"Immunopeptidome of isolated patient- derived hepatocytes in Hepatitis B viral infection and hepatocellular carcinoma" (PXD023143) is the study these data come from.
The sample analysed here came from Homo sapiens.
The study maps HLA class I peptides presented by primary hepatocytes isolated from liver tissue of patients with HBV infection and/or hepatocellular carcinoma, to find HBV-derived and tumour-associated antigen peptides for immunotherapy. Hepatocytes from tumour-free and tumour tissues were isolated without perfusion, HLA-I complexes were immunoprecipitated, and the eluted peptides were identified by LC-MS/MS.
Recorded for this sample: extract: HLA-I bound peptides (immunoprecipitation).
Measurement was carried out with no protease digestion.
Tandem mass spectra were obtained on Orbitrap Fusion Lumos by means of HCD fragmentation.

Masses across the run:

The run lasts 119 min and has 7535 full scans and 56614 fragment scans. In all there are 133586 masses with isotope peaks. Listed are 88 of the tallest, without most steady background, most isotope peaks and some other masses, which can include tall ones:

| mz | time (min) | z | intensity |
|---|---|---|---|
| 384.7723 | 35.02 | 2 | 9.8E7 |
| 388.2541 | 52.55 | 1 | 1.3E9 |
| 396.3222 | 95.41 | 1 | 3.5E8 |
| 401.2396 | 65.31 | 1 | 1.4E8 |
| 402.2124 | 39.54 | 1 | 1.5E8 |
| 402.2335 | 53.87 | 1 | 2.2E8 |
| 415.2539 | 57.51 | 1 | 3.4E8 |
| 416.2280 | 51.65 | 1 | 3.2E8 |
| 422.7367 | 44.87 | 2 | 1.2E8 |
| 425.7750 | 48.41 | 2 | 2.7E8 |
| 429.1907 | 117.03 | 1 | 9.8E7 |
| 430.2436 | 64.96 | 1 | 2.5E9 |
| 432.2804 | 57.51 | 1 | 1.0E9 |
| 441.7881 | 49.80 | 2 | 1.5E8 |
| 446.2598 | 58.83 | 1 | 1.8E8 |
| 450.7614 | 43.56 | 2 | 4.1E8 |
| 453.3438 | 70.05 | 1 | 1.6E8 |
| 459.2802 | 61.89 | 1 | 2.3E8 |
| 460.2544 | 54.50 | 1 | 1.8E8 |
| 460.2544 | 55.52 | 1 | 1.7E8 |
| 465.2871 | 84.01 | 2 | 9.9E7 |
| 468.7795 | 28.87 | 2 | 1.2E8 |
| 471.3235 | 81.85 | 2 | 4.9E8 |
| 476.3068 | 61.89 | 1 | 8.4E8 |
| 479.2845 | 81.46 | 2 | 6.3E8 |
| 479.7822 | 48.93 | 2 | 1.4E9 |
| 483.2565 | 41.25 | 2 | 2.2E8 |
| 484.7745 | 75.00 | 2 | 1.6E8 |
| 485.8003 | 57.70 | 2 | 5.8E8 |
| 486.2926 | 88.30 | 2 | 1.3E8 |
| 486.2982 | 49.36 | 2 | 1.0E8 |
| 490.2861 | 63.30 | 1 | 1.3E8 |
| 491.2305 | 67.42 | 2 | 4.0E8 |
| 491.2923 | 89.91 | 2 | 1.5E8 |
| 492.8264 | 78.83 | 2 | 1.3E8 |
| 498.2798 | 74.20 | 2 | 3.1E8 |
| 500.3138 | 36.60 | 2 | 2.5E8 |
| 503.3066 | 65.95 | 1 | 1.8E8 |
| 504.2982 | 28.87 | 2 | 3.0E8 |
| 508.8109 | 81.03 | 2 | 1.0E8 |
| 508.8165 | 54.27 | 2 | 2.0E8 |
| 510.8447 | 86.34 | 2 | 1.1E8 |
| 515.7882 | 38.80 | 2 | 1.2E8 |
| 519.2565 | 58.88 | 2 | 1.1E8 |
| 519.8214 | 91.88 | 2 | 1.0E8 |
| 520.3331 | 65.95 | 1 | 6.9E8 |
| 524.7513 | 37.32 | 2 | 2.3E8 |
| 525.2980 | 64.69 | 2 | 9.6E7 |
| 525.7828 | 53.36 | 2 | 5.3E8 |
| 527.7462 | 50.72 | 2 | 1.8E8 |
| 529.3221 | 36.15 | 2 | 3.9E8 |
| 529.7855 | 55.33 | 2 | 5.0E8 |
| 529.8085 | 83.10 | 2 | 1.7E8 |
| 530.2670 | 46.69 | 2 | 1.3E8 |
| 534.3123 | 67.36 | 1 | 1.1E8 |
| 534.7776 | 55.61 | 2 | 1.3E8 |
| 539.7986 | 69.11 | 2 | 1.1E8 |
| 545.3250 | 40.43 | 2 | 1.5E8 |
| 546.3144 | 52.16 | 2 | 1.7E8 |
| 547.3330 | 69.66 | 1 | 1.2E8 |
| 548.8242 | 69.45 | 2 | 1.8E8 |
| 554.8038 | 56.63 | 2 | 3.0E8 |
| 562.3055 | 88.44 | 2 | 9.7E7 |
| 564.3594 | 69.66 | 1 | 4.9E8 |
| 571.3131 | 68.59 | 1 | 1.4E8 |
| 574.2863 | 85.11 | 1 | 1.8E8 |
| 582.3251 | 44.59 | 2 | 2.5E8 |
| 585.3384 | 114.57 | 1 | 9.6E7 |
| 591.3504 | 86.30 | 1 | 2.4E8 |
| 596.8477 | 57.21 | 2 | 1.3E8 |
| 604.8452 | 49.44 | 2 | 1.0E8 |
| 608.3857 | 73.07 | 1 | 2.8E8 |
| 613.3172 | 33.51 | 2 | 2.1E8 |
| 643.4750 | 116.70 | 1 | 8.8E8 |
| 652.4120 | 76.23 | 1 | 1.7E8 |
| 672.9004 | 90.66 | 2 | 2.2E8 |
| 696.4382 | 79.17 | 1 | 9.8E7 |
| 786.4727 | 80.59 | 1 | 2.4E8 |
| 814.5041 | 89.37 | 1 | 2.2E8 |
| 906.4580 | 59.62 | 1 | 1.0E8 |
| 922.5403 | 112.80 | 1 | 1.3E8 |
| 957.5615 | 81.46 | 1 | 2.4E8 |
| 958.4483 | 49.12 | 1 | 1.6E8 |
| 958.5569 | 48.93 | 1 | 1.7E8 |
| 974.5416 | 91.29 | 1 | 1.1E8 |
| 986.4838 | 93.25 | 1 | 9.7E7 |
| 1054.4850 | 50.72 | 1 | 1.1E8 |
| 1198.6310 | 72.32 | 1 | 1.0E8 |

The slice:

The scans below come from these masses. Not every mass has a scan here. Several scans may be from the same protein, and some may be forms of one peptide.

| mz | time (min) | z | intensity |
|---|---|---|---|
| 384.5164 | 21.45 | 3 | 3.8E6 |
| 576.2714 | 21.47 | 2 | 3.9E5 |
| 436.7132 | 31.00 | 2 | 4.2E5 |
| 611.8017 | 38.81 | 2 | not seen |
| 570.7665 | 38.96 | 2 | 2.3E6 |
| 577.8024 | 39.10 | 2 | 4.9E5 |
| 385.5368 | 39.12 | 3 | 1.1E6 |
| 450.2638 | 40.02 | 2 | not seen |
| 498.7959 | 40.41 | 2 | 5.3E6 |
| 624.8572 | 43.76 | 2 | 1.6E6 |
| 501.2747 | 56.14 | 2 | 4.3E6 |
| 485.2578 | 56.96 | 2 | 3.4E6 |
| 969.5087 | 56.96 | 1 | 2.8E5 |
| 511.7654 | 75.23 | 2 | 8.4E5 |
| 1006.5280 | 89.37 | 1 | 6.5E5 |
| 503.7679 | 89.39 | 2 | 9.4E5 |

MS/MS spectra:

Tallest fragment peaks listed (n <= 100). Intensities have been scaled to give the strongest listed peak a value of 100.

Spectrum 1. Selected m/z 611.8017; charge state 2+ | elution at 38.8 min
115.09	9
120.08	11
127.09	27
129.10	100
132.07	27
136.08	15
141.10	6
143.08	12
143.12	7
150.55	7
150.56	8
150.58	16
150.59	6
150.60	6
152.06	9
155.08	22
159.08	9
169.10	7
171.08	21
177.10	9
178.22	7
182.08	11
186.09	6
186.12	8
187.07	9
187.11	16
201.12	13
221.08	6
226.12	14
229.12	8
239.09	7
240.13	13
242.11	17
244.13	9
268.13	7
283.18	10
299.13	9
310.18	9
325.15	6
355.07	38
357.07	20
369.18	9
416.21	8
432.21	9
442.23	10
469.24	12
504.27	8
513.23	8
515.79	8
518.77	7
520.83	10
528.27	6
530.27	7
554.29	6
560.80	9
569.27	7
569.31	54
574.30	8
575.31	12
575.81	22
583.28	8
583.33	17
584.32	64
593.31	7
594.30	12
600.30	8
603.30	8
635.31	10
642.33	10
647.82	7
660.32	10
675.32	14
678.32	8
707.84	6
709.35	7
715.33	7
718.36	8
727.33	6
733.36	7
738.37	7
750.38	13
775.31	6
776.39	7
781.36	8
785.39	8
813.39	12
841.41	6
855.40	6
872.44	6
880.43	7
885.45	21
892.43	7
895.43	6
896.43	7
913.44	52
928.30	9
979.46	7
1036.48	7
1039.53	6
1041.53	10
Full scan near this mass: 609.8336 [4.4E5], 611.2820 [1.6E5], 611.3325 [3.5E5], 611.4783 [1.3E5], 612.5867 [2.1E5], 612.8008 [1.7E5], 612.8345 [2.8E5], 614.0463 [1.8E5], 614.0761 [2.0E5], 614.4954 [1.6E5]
Shortlist: no peptide assigned

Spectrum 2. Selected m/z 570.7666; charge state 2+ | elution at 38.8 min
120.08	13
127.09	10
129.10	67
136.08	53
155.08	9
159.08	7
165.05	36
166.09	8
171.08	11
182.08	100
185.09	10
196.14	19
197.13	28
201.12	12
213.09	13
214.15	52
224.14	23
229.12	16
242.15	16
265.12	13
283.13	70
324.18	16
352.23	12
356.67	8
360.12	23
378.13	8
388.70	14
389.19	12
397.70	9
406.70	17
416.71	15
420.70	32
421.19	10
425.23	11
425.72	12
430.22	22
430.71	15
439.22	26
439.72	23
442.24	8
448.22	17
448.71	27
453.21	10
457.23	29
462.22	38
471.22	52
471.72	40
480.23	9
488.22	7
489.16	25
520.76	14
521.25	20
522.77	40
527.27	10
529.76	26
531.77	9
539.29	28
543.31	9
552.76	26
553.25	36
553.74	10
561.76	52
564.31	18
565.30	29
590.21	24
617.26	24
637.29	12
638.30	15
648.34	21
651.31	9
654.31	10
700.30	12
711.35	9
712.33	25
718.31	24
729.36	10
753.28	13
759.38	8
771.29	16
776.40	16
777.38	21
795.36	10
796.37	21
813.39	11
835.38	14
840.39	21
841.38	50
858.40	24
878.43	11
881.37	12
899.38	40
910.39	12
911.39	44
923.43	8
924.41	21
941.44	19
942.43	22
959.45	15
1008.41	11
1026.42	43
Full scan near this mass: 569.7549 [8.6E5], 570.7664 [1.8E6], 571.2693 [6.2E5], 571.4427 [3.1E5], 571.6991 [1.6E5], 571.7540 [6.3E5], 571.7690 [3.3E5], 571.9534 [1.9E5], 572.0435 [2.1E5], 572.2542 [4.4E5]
Shortlist:
1) QIKPDM(+15.99)ETY	99%
Source protein: Pre-mRNA-splicing factor SYF2 (SYF2, O95926)
Labelled peaks: Imm-Y at 136.08; y1 at 182.08; int PD-CO at 185.09; int PD at 213.09; a2 at 214.15; b2-H2O at 224.14; b2 at 242.15; y2-H2O at 265.12; y2 at 283.13; b3-H2O at 352.23; b6-NH3^2 at 356.67; int PDM(+15.99) at 360.12; int M(+15.99)ET at 378.13; b7-H2O^2 at 420.70; b7-NH3^2 at 421.19; b8-H2O^2 at 471.22; b8-NH3^2 at 471.72; b8^2 at 480.23; int KPDM(+15.99) at 488.22; int PDM(+15.99)E at 489.16; precursor-H2O^2 at 561.76; b5-H2O at 564.31; b5-NH3 at 565.30; int PDM(+15.99)ET at 590.21; b6-H2O at 711.35; b6-NH3 at 712.33; b6 at 729.36; y6-H2O at 753.28; y6 at 771.29; y7-CH4SO at 835.38; b7-H2O at 840.39; b7-NH3 at 841.38; b7 at 858.40; y7-H2O at 881.37; y7 at 899.38; b8-H2O at 941.44; b8-NH3 at 942.43; b8 at 959.45

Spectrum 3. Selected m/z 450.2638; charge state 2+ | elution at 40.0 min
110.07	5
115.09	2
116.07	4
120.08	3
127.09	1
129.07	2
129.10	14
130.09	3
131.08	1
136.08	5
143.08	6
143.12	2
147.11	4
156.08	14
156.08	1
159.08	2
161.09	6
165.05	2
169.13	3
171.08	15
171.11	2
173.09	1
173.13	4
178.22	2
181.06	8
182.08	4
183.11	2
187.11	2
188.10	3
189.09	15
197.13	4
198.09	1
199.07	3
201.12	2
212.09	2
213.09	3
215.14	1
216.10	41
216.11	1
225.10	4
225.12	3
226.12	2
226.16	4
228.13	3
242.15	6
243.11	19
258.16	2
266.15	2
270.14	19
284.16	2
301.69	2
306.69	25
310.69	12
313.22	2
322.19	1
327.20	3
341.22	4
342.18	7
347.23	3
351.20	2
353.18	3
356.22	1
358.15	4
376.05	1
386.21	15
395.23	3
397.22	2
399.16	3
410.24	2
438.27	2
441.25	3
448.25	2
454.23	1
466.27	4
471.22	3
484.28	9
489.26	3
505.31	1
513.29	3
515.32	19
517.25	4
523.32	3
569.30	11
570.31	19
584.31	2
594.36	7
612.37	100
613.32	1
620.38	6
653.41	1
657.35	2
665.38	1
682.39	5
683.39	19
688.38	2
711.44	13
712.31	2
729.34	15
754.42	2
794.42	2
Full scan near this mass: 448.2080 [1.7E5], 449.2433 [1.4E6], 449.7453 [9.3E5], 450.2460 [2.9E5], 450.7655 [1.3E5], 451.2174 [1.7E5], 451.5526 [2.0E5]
Shortlist:
1) STVPPASLK	99%
Source protein: SNF-related serine/threonine-protein kinase (SNRK, Q9NRH2)
Labelled peaks: y1-H2O at 129.10; y1-NH3 at 130.09; y1 at 147.11; a2 at 161.09; b2-H2O at 171.08; b2 at 189.09; y4-NH3^2 at 201.12; y5^2 at 258.16; int PPA at 266.15; b3-H2O at 270.14; y6^2 at 306.69; y3 at 347.23; int PPAS at 353.18; y7^2 at 356.22; int TVPP at 395.23; int PPASL at 466.27; y5 at 515.32; y6-H2O at 594.36; y6 at 612.37; y7 at 711.44
Looks chimeric with: SQIGAVVSH, charge 2, m/z 449.24; its peaks: y1 at 156.08; b2 at 216.10; y2 at 243.11; y3 at 342.18; y4 at 441.25; y6 at 569.30; y7 at 682.39

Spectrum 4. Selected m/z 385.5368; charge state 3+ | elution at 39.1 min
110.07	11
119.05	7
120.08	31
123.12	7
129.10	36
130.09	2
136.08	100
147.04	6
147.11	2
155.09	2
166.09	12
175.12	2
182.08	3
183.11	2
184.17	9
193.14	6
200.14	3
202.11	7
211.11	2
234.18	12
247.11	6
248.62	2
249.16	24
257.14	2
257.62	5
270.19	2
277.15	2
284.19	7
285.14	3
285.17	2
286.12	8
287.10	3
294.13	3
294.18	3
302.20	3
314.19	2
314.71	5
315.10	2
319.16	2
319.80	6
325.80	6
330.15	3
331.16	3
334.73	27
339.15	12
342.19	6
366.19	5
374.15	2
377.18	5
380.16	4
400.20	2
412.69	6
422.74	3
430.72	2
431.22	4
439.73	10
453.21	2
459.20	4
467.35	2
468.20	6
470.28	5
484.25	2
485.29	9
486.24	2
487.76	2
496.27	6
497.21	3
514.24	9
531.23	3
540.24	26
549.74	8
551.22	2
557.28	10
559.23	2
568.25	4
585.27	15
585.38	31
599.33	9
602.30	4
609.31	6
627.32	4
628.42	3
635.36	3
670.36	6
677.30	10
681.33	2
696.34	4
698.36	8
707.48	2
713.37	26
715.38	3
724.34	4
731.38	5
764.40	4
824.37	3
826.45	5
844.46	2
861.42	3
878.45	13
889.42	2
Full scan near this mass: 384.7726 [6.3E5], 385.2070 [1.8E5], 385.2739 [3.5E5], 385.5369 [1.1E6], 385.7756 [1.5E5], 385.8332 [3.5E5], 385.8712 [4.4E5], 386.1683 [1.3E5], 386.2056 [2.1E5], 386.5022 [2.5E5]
Shortlist:
1) YINERNAKF	99%
Source protein: Pre-mRNA-splicing factor SYF2 (SYF2, O95926)
Labelled peaks: Imm-F at 120.08; Imm-Y at 136.08; y1 at 166.09; y3^2 at 183.11; a2 at 249.16; b2 at 277.15; y2 at 294.18; int RNA at 342.19; int NER at 400.20; y7-H2O^2 at 430.72; b7^2 at 431.22; y7^2 at 439.73; int RNAK at 470.28; y8-NH3^2 at 487.76; y8^2 at 496.27; int NERN at 514.24; y5 at 635.36; y6 at 764.40; b7 at 861.42; y7 at 878.45

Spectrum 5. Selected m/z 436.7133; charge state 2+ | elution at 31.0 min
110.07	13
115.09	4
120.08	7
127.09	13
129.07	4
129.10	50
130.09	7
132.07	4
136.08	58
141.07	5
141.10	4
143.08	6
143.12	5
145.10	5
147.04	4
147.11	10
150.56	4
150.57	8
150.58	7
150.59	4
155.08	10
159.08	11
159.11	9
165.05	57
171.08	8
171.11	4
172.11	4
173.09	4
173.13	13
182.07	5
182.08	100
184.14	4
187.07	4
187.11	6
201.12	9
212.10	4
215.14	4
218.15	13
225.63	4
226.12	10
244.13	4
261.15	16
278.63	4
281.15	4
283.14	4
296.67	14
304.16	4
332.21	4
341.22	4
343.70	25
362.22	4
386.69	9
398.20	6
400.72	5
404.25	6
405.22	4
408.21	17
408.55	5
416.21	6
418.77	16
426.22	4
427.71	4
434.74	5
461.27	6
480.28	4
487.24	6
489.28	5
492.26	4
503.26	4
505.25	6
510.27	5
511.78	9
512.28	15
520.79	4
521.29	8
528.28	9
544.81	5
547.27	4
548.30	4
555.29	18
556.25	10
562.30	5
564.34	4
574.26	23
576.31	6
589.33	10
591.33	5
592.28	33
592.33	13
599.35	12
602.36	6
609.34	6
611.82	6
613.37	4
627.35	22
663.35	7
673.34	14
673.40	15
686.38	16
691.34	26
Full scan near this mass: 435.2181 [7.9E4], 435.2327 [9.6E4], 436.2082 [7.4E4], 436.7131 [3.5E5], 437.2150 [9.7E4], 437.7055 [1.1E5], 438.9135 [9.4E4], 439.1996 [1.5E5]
Shortlist:
1) KM(+15.99)AGTSVY	90%
Source protein: L-serine dehydratase/L-threonine deaminase (SDS, P20132)
Labelled peaks: Imm-Y at 136.08; y1 at 182.08; y2 at 281.15; b5-H2O at 487.24; b5 at 505.25; b6-CH4SO at 528.28; b6-H2O at 574.26; b6 at 592.28; b7-CH4SO at 627.35; a7 at 663.35; b7-H2O at 673.34; b7 at 691.34

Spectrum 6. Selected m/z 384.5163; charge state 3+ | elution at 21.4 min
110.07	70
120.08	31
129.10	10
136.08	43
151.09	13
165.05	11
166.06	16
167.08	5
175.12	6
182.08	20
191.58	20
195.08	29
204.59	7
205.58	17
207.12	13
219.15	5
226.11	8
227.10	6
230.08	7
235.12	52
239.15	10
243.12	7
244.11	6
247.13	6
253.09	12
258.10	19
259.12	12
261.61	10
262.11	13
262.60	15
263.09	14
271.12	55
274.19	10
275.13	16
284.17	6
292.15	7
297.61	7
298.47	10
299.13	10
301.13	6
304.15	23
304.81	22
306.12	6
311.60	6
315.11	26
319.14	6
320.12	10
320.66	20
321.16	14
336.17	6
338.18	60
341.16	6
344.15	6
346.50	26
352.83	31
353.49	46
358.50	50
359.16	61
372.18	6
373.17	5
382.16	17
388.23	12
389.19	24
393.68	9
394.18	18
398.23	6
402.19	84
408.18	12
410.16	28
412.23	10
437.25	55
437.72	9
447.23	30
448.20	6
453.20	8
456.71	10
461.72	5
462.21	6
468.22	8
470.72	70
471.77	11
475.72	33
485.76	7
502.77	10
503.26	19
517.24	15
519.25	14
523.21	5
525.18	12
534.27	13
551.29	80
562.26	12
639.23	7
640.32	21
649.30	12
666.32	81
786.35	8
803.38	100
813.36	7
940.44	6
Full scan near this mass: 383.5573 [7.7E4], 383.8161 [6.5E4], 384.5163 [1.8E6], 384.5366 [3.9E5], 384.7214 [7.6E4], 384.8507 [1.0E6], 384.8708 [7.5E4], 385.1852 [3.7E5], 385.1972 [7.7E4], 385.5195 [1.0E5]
Shortlist:
1) NPHHDNVRY	99%
Source protein: Mitochondrial fission factor (MFF, Q9GZY8)
Labelled peaks: Imm-H at 110.07; Imm-Y at 136.08; y1 at 182.08; b2-NH3 at 195.08; b5^2 at 301.13; y2-NH3 at 321.16; y2 at 338.18; y8^3 at 346.50; int PHH at 372.18; y6-NH3^2 at 393.68; y6^2 at 402.19; y3 at 437.25; y7-H2O^2 at 461.72; y7-NH3^2 at 462.21; y7^2 at 470.72; y8^2 at 519.25; y4-NH3 at 534.27; y4 at 551.29; y5-NH3 at 649.30; y5 at 666.32; y6-NH3 at 786.35; y6 at 803.38; y7 at 940.44

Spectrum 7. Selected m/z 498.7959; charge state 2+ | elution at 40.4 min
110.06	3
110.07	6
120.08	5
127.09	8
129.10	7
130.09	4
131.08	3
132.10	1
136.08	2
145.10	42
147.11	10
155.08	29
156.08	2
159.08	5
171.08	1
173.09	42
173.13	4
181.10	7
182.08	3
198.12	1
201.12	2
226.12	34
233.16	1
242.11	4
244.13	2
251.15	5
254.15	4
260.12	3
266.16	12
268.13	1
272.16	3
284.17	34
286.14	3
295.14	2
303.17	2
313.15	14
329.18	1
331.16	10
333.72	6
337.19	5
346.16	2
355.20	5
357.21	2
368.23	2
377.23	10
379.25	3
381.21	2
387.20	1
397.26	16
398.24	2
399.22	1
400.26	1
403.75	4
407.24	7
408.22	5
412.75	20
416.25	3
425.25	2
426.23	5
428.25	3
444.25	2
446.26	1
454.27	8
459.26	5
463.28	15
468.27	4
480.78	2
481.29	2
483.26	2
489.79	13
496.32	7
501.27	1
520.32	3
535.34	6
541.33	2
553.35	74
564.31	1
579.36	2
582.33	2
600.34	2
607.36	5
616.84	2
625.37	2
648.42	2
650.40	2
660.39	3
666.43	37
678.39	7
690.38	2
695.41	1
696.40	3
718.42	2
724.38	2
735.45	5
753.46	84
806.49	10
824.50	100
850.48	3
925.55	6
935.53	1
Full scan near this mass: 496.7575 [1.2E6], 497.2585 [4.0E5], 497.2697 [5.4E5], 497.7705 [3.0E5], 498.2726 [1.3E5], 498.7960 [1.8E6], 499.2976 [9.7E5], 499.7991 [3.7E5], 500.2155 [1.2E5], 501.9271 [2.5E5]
Shortlist:
1) ATASLGVIHK	99%
Source protein: 26S proteasome non-ATPase regulatory subunit 1 (PSMD1, Q99460)
Labelled peaks: Imm-H at 110.07; y1-H2O at 129.10; y1-NH3 at 130.09; int AS-CO at 131.08; a2 at 145.10; y1 at 147.11; b2-H2O at 155.08; int AS at 159.08; b2 at 173.09; int SL-CO at 173.13; int SL at 201.12; b3-H2O at 226.12; int TAS-H2O at 242.11; b3 at 244.13; int IH at 251.15; int ASL-H2O at 254.15; int TAS at 260.12; y2-H2O at 266.16; int ASL at 272.16; y2 at 284.17; a4 at 303.17; b4-H2O at 313.15; int ASLG at 329.18; b4 at 331.16; y6^2 at 333.72; int SLGV at 357.21; y7-H2O^2 at 368.23; y7^2 at 377.23; y3-H2O at 379.25; y3 at 397.26; y8-H2O^2 at 403.75; int GVIH at 407.24; y8^2 at 412.75; a5 at 416.25; b5-H2O at 426.23; b5 at 444.25; y9-H2O^2 at 454.27; y9^2 at 463.28; b6-H2O at 483.26; precursor-H2O^2 at 489.79; y4 at 496.32; b6 at 501.27; y5 at 553.35; b7-H2O at 582.33; b7 at 600.34; y6 at 666.43; b8-H2O at 695.41; y7-H2O at 735.45; y7 at 753.46; y8-H2O at 806.49; y8 at 824.50; b9 at 850.48; y9 at 925.55

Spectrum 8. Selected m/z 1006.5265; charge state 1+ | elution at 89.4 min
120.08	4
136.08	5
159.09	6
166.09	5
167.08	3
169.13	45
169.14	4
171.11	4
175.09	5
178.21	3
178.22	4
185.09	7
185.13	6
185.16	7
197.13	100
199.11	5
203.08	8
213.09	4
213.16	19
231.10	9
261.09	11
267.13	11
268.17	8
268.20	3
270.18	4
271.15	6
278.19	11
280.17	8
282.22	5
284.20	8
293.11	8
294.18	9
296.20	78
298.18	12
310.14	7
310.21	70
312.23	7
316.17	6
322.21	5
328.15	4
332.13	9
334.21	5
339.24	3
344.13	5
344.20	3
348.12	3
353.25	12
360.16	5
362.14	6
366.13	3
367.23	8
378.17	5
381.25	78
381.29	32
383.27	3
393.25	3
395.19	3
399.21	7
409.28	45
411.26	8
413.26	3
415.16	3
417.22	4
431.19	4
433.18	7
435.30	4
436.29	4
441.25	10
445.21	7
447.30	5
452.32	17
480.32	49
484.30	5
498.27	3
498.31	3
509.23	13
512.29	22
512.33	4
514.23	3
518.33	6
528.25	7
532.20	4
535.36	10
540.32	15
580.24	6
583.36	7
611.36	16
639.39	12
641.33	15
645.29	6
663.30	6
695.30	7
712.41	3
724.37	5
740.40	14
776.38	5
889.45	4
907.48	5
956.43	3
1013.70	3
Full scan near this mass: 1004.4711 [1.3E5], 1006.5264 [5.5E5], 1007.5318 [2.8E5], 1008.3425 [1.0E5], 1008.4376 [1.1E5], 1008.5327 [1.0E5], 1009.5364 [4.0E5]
Shortlist:
1) VPVIAMETF	99%
Source protein: L-serine dehydratase/L-threonine deaminase (SDS, P20132)
Labelled peaks: Imm-F at 120.08; y1 at 166.09; a2 at 169.13; b2 at 197.13; y2 at 267.13; a3 at 268.20; int VIA at 284.20; b3 at 296.20; int PVI at 310.21; int IAM at 316.17; int AME at 332.13; int MET-H2O at 344.13; int MET at 362.14; y3-H2O at 378.17; int PVIA at 381.25; a4 at 381.29; b4 at 409.28; int AMET at 433.18; int IAME at 445.21; a5 at 452.32; b5 at 480.32; int PVIAM at 512.29; y5-H2O at 580.24; a6 at 583.36; b6 at 611.36; int PVIAME at 641.33; a7 at 712.41; b7 at 740.40; y8-H2O at 889.45

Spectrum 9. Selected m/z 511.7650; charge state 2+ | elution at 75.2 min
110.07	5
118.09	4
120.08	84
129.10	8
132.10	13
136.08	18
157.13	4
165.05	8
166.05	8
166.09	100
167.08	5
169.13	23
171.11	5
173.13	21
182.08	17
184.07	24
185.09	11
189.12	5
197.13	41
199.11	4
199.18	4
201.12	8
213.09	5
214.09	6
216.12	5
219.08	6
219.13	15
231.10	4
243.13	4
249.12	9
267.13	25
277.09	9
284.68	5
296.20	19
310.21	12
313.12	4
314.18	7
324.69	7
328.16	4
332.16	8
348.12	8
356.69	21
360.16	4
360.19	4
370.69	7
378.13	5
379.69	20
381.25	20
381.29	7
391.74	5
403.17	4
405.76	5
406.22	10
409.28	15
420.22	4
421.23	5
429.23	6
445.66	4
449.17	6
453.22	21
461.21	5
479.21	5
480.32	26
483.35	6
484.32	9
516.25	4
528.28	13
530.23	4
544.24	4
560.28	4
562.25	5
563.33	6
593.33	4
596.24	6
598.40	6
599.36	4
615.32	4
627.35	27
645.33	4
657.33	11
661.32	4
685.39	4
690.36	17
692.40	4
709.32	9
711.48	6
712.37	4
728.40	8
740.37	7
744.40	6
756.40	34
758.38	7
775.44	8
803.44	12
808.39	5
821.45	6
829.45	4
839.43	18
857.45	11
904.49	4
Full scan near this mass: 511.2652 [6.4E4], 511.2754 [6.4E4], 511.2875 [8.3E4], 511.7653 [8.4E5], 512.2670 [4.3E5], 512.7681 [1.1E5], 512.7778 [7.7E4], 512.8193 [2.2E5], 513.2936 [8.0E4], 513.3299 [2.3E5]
Relative to scan 8, this peptide measures about 16.00 Da heavier. Shared peaks include that scan's b2, b3, b4, b5, y1 and y2. Shifted by that mass: that scan's b6 to 627.35, b7 to 756.40.
Shortlist:
1) VPVIAM(+15.99)ETF	98%
Source protein: L-serine dehydratase/L-threonine deaminase (SDS, P20132)
Labelled peaks: Imm-F at 120.08; y1 at 166.09; a2 at 169.13; b2 at 197.13; int ET-H2O at 213.09; int AM(+15.99) at 219.08; int ET at 231.10; y2-H2O at 249.12; y2 at 267.13; int M(+15.99)E at 277.09; b3 at 296.20; int PVI at 310.21; int IAM(+15.99) at 332.16; int AM(+15.99)E at 348.12; int M(+15.99)ET at 378.13; int PVIA at 381.25; a4 at 381.29; b4 at 409.28; int AM(+15.99)ET at 449.17; int IAM(+15.99)E at 461.21; b5 at 480.32; int PVIAM(+15.99) at 528.28; y5-H2O at 596.24; a6 at 599.36; b6 at 627.35; int PVIAM(+15.99)E at 657.33; b7-CH4SO at 692.40; y6-H2O at 709.32; a7 at 728.40; b7 at 756.40; y7-H2O at 808.39; a8 at 829.45; b8-H2O at 839.43; b8 at 857.45
Looks chimeric with: SLGRFEITV, charge 2, m/z 511.29; its peaks: y1 at 118.09; b2 at 201.12; y2 at 219.13; b6 at 690.36; b7 at 803.44; y7 at 821.45; b8 at 904.49

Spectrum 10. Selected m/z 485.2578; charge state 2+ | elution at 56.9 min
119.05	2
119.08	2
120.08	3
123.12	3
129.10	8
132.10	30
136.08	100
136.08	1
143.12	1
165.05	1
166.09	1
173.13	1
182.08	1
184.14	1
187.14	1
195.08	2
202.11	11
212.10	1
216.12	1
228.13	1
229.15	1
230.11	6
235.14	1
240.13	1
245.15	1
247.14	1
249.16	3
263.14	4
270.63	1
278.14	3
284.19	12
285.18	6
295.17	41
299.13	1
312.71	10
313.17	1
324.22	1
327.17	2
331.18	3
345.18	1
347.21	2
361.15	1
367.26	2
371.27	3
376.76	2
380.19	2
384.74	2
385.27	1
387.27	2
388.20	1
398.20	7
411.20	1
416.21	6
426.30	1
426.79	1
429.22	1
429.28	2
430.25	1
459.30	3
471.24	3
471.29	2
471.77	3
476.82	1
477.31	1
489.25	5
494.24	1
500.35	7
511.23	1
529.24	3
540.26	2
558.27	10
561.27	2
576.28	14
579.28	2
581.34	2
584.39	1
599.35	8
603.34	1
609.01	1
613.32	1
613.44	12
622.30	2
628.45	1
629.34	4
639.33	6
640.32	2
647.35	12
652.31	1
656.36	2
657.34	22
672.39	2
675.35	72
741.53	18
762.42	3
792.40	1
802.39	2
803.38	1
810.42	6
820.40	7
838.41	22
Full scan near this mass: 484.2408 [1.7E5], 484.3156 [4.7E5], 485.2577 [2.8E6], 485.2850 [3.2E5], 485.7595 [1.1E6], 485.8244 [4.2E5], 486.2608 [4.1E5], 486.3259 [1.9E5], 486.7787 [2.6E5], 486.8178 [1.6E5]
Shortlist:
1) KMAGTSVYL	99%
Source protein: L-serine dehydratase/L-threonine deaminase (SDS, P20132)
Labelled peaks: y1 at 132.10; Imm-Y at 136.08; int VY-CO at 235.14; int VY at 263.14; y2 at 295.17; b3-H2O at 313.17; b3 at 331.18; int GTSV at 345.18; int MAGT at 361.15; b4 at 388.20; b5-H2O at 471.24; b5 at 489.25; b6-H2O at 558.27; b6 at 576.28; y6 at 639.33; a7 at 647.35; b7-H2O at 657.34; b7 at 675.35; a8 at 810.42; b8-H2O at 820.40; b8 at 838.41
Looks chimeric with: TQKLLVRL, charge 2, m/z 485.82; its peaks: b2 at 230.11; y3 at 387.27; b4 at 471.29; y4 at 500.35; y5 at 613.44; y6 at 741.53

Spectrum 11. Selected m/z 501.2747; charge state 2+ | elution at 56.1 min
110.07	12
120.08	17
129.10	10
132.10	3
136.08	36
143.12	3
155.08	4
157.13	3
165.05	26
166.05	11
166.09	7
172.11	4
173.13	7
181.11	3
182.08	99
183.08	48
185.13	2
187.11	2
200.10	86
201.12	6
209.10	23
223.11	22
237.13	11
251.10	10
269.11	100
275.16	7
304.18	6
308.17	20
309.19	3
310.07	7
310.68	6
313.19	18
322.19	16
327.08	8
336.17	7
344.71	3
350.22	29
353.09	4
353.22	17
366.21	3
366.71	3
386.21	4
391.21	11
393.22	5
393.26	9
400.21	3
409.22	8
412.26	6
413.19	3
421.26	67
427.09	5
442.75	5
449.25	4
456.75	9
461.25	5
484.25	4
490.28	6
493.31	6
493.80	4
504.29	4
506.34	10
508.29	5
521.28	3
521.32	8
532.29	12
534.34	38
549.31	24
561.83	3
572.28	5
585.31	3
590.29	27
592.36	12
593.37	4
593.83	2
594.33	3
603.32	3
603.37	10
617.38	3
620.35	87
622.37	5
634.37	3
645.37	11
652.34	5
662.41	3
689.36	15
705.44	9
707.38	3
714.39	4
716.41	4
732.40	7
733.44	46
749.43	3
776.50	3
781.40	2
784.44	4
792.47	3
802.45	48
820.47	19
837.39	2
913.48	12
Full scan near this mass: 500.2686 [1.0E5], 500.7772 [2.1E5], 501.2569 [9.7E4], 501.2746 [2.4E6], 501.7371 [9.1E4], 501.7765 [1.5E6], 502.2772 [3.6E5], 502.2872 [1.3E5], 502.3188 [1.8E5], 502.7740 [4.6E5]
Shortlist:
1) AQIVHAISY	99%
Source protein: SNF-related serine/threonine-protein kinase (SNRK, Q9NRH2)
Labelled peaks: Imm-H at 110.07; Imm-Y at 136.08; int AI-CO at 157.13; a2 at 172.11; int IS-CO at 173.13; int HA-CO at 181.11; y1 at 182.08; b2-NH3 at 183.08; int AI at 185.13; b2 at 200.10; int IS at 201.12; int HA at 209.10; int VH at 237.13; y2-H2O at 251.10; y2 at 269.11; b5^2 at 275.16; int VHA at 308.17; b6^2 at 310.68; b3 at 313.19; int HAI at 322.19; int IVH at 350.22; int HAIS at 409.22; b4 at 412.26; int IVHA at 421.26; y8-H2O^2 at 456.75; a5 at 521.32; b5-NH3 at 532.29; b5 at 549.31; y5-H2O at 572.28; y5 at 590.29; a6 at 592.36; b6-NH3 at 603.32; b6 at 620.35; y6 at 689.36; a7 at 705.44; b7-NH3 at 716.41; b7 at 733.44; y7-H2O at 784.44; a8 at 792.47; y7 at 802.45; b8 at 820.47; y8-NH3 at 913.48

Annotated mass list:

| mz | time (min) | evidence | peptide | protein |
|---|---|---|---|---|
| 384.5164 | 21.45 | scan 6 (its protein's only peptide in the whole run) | NPHHDNVRY | MFF (rests on one peptide) |
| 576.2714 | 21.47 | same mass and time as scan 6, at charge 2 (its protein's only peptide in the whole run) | NPHHDNVRY | MFF (rests on one peptide) |
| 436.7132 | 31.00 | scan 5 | KM(+15.99)AGTSVY | SDS |
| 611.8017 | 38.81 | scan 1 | unlabelled | - |
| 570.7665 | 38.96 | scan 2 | QIKPDM(+15.99)ETY | SYF2 |
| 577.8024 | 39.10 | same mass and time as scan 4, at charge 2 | YINERNAKF | SYF2 |
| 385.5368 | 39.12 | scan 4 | YINERNAKF | SYF2 |
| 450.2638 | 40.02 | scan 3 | STVPPASLK | SNRK |
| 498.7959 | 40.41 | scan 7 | ATASLGVIHK | PSMD1 |
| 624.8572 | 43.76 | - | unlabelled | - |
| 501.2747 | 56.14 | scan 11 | AQIVHAISY | SNRK |
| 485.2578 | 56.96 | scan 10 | KMAGTSVYL | SDS |
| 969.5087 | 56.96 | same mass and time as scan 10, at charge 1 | KMAGTSVYL | SDS |
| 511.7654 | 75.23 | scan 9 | VPVIAM(+15.99)ETF | SDS |
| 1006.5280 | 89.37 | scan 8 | VPVIAMETF | SDS |
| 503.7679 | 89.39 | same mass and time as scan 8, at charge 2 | VPVIAMETF | SDS |

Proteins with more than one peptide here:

- Scans 2 and 4: 2 peptides of Pre-mRNA-splicing factor SYF2 (SYF2, O95926). These scans cover residues 141-149 and 210-218 of its 243 residues.
- Scans 3 and 11: 2 peptides of SNF-related serine/threonine-protein kinase (SNRK, Q9NRH2). These scans cover residues 121-129 and 425-433 of its 765 residues.
- Scans 5, 8, 9 and 10: 3 peptides of L-serine dehydratase/L-threonine deaminase (SDS, P20132). These scans cover residues 21-29 and 188-196 of its 328 residues.